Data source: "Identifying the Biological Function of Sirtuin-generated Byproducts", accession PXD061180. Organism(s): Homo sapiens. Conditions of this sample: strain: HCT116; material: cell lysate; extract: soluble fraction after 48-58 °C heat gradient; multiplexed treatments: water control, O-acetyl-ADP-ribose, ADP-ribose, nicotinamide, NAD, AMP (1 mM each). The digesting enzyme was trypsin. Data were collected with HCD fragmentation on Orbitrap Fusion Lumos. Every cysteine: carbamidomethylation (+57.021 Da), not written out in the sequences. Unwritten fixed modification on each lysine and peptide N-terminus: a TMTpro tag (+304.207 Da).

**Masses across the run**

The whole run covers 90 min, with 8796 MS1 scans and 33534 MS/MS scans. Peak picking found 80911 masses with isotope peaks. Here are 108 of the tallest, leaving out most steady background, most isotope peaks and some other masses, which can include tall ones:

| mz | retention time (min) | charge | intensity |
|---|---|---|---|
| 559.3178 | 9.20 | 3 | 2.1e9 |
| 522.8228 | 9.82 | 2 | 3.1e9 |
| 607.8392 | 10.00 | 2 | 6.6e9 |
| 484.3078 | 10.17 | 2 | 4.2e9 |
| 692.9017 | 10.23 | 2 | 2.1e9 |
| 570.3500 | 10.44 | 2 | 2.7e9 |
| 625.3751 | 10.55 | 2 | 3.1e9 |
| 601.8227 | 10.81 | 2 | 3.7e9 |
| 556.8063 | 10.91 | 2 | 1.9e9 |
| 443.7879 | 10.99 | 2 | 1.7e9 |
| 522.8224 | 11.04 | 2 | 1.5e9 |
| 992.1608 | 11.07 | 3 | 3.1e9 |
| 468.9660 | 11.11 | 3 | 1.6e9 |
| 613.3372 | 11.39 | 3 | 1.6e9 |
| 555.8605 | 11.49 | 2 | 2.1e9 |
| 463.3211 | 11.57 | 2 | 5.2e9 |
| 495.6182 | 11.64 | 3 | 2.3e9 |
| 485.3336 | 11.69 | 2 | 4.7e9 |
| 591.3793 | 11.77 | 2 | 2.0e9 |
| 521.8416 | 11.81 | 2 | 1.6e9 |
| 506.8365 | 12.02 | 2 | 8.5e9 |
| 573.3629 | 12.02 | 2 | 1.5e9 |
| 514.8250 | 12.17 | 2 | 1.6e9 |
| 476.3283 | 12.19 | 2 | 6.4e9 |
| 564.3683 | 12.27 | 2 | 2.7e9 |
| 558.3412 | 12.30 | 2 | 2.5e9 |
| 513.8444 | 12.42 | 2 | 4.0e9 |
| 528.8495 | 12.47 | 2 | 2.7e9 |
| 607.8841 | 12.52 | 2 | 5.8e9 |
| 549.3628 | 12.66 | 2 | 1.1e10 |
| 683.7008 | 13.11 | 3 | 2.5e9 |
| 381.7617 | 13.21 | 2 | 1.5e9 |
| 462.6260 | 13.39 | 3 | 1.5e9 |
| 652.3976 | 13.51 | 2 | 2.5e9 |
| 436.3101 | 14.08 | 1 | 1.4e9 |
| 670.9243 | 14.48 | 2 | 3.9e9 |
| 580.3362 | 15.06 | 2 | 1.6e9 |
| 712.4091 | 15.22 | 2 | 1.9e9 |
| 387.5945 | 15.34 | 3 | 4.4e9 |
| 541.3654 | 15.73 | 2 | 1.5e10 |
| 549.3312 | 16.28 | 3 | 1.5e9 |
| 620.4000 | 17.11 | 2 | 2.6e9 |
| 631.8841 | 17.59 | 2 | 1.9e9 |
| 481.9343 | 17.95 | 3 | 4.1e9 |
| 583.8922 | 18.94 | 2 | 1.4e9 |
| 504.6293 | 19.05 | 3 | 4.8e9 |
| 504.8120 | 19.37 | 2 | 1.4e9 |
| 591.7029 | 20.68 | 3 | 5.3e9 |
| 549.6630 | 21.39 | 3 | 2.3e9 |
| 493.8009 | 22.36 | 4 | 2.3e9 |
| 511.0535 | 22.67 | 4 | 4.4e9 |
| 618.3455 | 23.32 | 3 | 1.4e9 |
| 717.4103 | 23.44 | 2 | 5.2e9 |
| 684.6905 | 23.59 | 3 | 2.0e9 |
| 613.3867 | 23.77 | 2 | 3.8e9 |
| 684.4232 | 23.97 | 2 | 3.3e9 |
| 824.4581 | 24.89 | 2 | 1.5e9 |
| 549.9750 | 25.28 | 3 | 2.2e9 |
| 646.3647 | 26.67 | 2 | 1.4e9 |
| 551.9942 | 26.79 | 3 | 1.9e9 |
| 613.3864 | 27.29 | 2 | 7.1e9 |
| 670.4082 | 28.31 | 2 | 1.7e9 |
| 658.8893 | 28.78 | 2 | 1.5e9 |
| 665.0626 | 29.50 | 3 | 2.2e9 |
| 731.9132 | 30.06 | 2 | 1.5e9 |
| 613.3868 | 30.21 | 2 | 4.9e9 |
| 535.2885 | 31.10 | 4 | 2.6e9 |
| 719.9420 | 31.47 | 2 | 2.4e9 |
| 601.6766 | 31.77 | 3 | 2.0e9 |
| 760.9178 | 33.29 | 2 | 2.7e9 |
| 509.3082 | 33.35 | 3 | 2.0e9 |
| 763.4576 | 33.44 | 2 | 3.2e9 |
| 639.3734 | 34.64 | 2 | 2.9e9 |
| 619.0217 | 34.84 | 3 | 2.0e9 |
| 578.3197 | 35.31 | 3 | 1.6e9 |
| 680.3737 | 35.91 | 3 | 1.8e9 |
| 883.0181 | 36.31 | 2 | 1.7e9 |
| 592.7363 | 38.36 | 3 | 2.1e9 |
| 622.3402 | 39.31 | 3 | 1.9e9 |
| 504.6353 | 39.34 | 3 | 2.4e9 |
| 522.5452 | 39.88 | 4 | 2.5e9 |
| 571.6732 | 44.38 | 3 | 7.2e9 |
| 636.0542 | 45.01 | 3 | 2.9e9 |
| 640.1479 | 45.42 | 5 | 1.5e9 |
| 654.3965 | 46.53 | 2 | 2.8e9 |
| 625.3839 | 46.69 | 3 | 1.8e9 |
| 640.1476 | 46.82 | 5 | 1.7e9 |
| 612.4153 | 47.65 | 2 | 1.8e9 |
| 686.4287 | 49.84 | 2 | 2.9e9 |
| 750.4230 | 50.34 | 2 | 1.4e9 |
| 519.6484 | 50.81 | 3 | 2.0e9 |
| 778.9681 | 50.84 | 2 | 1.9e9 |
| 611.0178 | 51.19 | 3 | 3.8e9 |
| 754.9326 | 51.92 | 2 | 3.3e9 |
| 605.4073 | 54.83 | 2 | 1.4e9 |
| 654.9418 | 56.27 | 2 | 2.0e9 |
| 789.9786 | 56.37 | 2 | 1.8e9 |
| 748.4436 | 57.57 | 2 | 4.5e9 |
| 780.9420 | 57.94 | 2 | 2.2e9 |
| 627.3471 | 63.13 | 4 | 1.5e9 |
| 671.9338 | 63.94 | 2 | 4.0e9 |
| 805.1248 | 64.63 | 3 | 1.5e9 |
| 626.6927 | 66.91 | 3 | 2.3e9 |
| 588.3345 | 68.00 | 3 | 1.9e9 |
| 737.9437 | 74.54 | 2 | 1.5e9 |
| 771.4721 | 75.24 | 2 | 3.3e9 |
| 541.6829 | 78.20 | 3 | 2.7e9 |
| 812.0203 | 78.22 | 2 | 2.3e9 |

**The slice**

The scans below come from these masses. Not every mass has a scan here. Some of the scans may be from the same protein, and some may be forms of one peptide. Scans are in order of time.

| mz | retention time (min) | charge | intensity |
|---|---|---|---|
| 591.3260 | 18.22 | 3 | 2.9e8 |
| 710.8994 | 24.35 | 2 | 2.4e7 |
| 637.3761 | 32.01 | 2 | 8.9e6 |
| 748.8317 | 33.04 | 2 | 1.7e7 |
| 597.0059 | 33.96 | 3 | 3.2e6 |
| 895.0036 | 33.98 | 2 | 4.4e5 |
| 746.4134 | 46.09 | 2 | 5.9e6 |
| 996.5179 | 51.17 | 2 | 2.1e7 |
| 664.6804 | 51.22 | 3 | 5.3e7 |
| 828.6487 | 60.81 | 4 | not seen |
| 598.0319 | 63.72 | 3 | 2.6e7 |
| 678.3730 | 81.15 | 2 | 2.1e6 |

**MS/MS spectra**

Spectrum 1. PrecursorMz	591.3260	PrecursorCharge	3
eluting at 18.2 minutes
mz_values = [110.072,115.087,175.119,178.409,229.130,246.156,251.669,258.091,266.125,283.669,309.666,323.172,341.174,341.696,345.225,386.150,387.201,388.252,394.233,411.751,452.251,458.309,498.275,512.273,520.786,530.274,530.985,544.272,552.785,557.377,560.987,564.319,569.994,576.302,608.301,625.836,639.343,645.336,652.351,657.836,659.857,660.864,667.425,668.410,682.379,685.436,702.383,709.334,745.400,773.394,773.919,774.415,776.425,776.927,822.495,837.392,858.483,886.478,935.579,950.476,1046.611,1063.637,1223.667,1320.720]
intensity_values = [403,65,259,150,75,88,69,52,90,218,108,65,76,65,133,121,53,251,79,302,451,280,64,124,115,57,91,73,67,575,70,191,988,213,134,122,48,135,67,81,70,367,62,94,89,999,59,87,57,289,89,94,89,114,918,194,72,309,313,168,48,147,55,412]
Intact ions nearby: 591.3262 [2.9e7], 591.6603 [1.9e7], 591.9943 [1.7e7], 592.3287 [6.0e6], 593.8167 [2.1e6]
Fragment ions: 175.119 y1 +R; 246.156 y2 +A; 345.225 y3 +V; 458.309 y4 +I; 557.377 y5 +V; 685.436 y6 +Q; 822.495 y7 +H; 411.751 y7^2; 935.579 y8 +L; 1063.637 y9 +Q; 1223.667 y10 +C; 1320.720 y11 +P; 660.864 y11^2; 452.251 b1 +M[Oxidation]; 709.334 b3 +PC; 837.392 b4 +Q; 950.476 b5 +L; 544.272 b6^2 +H; 608.301 b7^2 +Q; 657.836 b8^2 +V; 229.130 y2-NH3; 668.410 y6-NH3; 1046.611 y9-NH3; 652.351 y11-NH3^2; 645.336 b3-CH4SO; 773.394 b4-CH4SO; 886.478 b5-CH4SO; 569.994 precursor-CH4SO^3; 258.091 internal PC; 266.125 internal HQ; 386.150 internal PCQ; 110.072 imm(H)
Candidates, best first:
* M[Oxidation]PCQLHQVIVAR 0.99
Source protein: Calpain-2 catalytic subunit (CAPN2, P17655)

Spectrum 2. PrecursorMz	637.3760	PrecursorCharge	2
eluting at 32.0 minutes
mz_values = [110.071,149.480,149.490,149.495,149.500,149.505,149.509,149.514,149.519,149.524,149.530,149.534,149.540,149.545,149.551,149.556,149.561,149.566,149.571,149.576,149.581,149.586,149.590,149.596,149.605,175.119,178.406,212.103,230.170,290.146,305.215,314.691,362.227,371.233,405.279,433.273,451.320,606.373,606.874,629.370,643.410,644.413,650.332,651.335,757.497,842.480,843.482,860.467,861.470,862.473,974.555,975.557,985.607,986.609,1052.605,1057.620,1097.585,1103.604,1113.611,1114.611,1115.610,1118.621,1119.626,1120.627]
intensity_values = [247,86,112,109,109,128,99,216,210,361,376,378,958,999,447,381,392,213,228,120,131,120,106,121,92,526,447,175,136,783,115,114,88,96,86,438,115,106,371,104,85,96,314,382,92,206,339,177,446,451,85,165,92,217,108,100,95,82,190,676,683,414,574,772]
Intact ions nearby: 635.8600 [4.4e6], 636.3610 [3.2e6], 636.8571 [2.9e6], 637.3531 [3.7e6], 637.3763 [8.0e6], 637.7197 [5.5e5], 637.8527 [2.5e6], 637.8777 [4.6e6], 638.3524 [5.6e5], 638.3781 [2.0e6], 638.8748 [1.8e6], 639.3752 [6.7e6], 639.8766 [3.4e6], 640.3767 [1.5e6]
Fragment ions: 175.119 y1 +R; 290.146 y2 +D; 433.273 b1 +Q; 643.410 b3 +PL; 405.279 a1; 305.215 tag ion
Candidates, best first:
* QPLLLDDR 0.30
Source protein: Neogenin (NEO1, Q92859), if the peptide is right

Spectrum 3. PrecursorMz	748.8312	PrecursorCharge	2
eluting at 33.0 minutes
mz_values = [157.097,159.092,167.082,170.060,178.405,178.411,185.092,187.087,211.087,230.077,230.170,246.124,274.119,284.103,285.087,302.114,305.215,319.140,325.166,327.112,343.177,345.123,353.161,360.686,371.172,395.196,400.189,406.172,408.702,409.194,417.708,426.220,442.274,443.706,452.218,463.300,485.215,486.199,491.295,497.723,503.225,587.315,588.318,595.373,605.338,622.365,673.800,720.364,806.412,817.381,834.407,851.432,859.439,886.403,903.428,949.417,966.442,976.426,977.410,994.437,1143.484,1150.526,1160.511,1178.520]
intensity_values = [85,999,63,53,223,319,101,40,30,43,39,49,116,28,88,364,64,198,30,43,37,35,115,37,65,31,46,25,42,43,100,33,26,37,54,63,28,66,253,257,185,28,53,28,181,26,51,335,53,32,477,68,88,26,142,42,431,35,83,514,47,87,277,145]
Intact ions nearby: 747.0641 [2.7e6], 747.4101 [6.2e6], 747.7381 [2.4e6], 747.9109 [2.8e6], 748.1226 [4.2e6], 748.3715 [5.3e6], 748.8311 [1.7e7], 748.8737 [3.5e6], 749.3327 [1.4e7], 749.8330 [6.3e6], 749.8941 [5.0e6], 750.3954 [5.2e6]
Fragment ions: 319.140 y2 +WN; 406.172 y3 +S; 503.225 y4 +P; 491.295 b1 +W; 605.338 b2 +N; 720.364 b3 +D; 834.407 b4 +N; 994.437 b5 +C; 1178.520 b7 +PS; 302.114 y2-NH3; 485.215 y4-H2O; 486.199 y4-NH3; 817.381 b4-NH3; 976.426 b5-H2O; 977.410 b5-NH3; 1160.511 b7-H2O; 463.300 a1; 806.412 a4; 966.442 a5; 1150.526 a7; 157.097 internal PS-CO; 167.082 internal PS-H2O; 185.092 internal PS; 230.077 internal ND; 246.124 internal SW-CO; 274.119 internal SW; 327.112 internal CPS-H2O; 345.123 internal CPS; 353.161 internal PSW-H2O; 371.172 internal PSW; 159.092 imm(W); 305.215 tag ion
Candidates, best first:
* WNDNCPSWN 0.99
Source protein: Calpain-2 catalytic subunit (CAPN2, P17655)

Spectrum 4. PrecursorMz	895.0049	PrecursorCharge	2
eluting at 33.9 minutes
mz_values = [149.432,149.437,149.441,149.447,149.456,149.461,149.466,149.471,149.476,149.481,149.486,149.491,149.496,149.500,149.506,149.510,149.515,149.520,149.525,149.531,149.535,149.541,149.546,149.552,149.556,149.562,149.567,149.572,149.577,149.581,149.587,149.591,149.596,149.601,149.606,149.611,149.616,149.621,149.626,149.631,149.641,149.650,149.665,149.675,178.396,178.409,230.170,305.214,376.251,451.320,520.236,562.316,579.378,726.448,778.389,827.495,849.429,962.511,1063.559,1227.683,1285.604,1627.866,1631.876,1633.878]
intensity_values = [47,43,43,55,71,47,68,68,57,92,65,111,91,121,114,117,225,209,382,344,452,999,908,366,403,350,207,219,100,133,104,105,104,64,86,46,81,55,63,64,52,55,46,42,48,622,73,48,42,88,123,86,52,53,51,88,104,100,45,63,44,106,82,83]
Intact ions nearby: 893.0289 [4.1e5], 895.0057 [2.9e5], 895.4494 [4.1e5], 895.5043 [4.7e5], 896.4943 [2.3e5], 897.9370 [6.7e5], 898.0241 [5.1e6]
Fragment ions: 451.320 y1 +K; 579.378 y2 +Q; 726.448 y3 +F; 827.495 y4 +T; 1227.683 y8; 376.251 b1 +A; 562.316 b3 +AD; 778.389 b5 +SE; 849.429 b6 +A; 962.511 b7 +I; 1063.559 b8 +T; 305.214 tag ion
Candidates, best first:
* AADSEAITFQK 0.90
Source protein: Calpain-2 catalytic subunit (CAPN2, P17655)

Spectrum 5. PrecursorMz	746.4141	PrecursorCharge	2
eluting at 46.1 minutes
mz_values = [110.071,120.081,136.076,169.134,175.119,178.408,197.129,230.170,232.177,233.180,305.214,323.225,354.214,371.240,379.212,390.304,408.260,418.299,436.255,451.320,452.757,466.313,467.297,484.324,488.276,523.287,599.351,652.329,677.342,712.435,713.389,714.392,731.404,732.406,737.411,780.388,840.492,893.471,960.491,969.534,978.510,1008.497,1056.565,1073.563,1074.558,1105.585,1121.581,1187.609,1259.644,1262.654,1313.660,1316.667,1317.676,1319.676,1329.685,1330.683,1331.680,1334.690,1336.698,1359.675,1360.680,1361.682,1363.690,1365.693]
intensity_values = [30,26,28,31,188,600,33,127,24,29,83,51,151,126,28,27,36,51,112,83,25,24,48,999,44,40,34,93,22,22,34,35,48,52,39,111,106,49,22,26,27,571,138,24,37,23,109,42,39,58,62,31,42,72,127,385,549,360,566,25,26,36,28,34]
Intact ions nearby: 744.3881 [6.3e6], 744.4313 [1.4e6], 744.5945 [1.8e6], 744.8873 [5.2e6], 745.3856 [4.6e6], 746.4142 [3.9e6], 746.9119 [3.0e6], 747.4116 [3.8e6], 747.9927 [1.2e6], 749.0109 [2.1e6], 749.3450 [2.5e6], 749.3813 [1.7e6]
Fragment ions: 175.119 y1 +R; 371.240 y3 +PV; 484.324 y4 +L; 599.351 y5 +D; 712.435 y6 +L; 840.492 y7 +Q; 969.534 y8 +E; 1056.565 y9 +S; 436.255 b1 +M; 523.287 b2 +S; 652.329 b3 +E; 780.388 b4 +Q; 893.471 b5 +L; 1008.497 b6 +D; 1121.581 b7 +L; 354.214 y3-NH3; 466.313 y4-H2O; 467.297 y4-NH3; 408.260 a1; 737.411 precursor-H2O^2; 169.134 internal PV-CO; 197.129 internal PV; 305.214 tag ion
Candidates, best first:
* MSEQLDLPVR 0.99
Source protein: Importin-7 (IPO7, O95373)

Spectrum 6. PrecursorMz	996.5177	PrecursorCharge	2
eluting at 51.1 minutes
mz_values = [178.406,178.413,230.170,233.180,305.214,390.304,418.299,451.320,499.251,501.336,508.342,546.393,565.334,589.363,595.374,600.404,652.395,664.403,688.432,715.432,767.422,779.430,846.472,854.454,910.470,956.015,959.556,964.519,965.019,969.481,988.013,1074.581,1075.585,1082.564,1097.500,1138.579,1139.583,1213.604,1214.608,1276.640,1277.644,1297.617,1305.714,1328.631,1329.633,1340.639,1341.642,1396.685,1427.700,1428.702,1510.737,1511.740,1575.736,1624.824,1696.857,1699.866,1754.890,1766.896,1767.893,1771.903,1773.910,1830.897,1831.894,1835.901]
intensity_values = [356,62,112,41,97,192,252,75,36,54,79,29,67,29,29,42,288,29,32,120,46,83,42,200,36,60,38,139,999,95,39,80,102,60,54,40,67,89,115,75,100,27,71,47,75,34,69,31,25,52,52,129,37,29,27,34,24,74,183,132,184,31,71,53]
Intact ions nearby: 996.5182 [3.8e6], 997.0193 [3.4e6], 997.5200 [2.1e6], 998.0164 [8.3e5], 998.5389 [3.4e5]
Fragment ions: 451.320 y1 +K; 508.342 y2 +G; 595.374 y3 +S; 652.395 y4 +G; 767.422 y5 +D; 854.454 y6 +S; 969.481 y7 +D; 1082.564 y8 +L; 1213.604 y9 +M; 1328.631 y10 +D; 1427.700 y11 +V; 418.299 b1 +I; 565.334 b2 +M[Oxidation]; 664.403 b3 +V; 779.430 b4 +D; 910.470 b5 +M; 1138.579 b7 +LD; 1340.639 b9 +SD; 1510.737 y12-CH4SO; 501.336 b2-CH4SO; 600.404 b3-CH4SO; 715.432 b4-CH4SO; 846.472 b5-CH4SO; 959.556 b6-CH4SO; 1074.581 b7-CH4SO; 1276.640 b9-CH4SO; 390.304 a1; 964.519 precursor-CH4SO^2; 988.013 precursor-NH3^2; 305.214 tag ion; 1075.585 b7-CH4SO M+1; 1214.608 y9 M+1; 1277.644 b9-CH4SO M+1; 1329.633 y10 M+1
Candidates, best first:
* IM[Oxidation]VDMLDSDGSGK 0.99
Source protein: Calpain-2 catalytic subunit (CAPN2, P17655)

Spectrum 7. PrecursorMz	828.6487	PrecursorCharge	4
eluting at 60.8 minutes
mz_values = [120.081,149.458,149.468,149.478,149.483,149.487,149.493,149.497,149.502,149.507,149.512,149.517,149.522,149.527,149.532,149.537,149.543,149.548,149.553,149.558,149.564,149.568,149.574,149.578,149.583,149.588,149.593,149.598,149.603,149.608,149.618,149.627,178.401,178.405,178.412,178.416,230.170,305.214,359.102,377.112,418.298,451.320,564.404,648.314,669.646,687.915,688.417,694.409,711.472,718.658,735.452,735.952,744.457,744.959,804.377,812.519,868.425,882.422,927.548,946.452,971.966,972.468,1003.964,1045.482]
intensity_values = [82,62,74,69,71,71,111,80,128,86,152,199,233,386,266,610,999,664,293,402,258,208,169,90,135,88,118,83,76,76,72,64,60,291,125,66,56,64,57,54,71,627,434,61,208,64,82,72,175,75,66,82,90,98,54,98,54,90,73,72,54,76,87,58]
Fragment ions: 451.320 y1 +K; 564.404 y2 +I; 711.472 y3 +F; 812.519 y4 +T; 927.548 y5 +D; 418.298 b1 +L; 694.409 b3 +FE; 804.377 b10^2; 882.422 b12^2 +GV; 946.452 b13^2 +Q; 1003.964 b14^2 +D; 669.646 b14^3; 718.658 b15^3 +M[Oxidation]; 359.102 internal CDT-H2O; 377.112 internal CDT; 120.081 imm(F); 305.214 tag ion
Candidates, best first:
* LFEFM[Oxidation]HETHDGVQDM[Oxidation]ACDTFIK 0.99
Source protein: Exportin-1 (XPO1, O14980)

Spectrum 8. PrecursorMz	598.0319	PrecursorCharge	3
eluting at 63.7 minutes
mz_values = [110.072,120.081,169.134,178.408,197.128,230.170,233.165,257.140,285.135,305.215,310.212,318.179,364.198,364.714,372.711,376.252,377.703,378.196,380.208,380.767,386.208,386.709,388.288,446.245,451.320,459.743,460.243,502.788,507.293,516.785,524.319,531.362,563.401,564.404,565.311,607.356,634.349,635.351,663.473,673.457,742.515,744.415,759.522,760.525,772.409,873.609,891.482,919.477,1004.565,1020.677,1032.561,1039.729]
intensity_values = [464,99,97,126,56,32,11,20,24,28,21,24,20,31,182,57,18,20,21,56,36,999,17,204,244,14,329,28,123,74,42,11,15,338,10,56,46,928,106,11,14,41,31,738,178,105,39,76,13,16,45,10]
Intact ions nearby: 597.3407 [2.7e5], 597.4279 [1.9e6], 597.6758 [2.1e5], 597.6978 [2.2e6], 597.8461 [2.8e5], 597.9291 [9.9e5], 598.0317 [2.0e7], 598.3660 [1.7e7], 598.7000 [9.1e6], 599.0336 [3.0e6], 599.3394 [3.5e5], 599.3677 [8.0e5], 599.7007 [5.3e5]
Fragment ions: 451.320 y1 +K; 564.404 y2 +L; 663.473 y3 +V; 760.525 y4 +P; 380.767 y4^2; 873.609 y5 +L; 1020.677 y6 +F; 376.252 b1 +A; 507.293 b2 +M; 635.351 b3 +Q; 772.409 b4 +H; 386.709 b4^2; 919.477 b5 +F; 460.243 b5^2; 1032.561 b6 +L; 516.785 b6^2; 565.311 b7^2 +P; 742.515 y4-H2O; 377.703 b4-H2O^2; 378.196 b4-NH3^2; 607.356 a3; 744.415 a4; 891.482 a5; 1004.565 a6; 169.134 internal PV-CO; 197.128 internal PV; 257.140 internal HF-CO; 285.135 internal HF; 310.212 internal LPV; 110.072 imm(H); 120.081 imm(F); 305.215 tag ion
Candidates, best first:
* AMQHFLPVLK 0.99
Source protein: Importin-7 (IPO7, O95373)

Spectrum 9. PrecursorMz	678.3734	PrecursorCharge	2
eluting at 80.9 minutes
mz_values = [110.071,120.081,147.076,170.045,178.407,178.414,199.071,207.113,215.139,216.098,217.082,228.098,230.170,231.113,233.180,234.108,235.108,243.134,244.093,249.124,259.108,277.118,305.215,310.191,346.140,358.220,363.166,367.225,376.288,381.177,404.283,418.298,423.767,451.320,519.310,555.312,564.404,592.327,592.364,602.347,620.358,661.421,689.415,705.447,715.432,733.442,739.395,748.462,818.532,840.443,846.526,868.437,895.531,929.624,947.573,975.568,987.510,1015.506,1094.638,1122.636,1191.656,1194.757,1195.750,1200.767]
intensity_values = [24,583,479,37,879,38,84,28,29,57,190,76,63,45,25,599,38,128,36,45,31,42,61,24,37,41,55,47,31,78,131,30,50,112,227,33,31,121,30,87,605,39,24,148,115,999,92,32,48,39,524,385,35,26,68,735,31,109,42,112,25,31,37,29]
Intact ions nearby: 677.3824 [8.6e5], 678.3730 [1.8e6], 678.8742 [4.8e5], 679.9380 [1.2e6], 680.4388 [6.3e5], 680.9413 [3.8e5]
Fragment ions: 147.076 y1 +Q; 234.108 y2 +S; 381.177 y3 +F; 404.283 b1 +V; 519.310 b2 +D; 620.358 b3 +T; 733.442 b4 +I; 846.526 b5 +L; 975.568 b6 +E; 1122.636 b7 +F; 216.098 y2-H2O; 217.082 y2-NH3; 363.166 y3-H2O; 602.347 b3-H2O; 715.432 b4-H2O; 1191.656 b8-H2O; 376.288 a1; 592.364 a3; 705.447 a4; 818.532 a5; 947.573 a6; 1094.638 a7; 207.113 internal FS-CO; 215.139 internal TI; 235.108 internal FS; 243.134 internal LE; 249.124 internal EF-CO; 259.108 internal EF-H2O; 277.118 internal EF; 120.081 imm(F); 305.215 tag ion
Candidates, best first:
* VDTILEFSQ 0.99
Source protein: Exportin-1 (XPO1, O14980)

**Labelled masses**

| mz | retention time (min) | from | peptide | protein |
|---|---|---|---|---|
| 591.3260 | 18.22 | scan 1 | M[Oxidation]PCQLHQVIVAR | CAPN2 |
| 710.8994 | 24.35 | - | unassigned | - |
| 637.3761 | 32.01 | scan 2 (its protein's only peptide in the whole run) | QPLLLDDR (only a guess) | NEO1, if the peptide is right (rests on one peptide) |
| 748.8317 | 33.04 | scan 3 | WNDNCPSWN | CAPN2 |
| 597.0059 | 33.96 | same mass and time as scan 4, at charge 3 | AADSEAITFQK | CAPN2 |
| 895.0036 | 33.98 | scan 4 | AADSEAITFQK | CAPN2 |
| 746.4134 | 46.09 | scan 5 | MSEQLDLPVR | IPO7 |
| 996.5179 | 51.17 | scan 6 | IM[Oxidation]VDMLDSDGSGK | CAPN2 |
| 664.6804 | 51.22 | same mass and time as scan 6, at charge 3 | IM[Oxidation]VDMLDSDGSGK | CAPN2 |
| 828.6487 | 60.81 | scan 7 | LFEFM[Oxidation]HETHDGVQDM[Oxidation]ACDTFIK | XPO1 |
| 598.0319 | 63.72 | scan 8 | AMQHFLPVLK | IPO7 |
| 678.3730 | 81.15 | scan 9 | VDTILEFSQ | XPO1 |

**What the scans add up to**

- Scans 1, 3, 4 and 6: 4 peptides of Calpain-2 catalytic subunit (CAPN2, P17655). These scans cover residues 247-257, 297-305, 579-591 and 638-649 of its 700 residues.
- Scans 5 and 8: 2 peptides of Importin-7 (IPO7, O95373). These scans cover residues 44-53 and 173-182 of its 1038 residues.
- Scans 7 and 9: 2 peptides of Exportin-1 (XPO1, O14980). These scans cover residues 63-71 and 569-590 of its 1071 residues.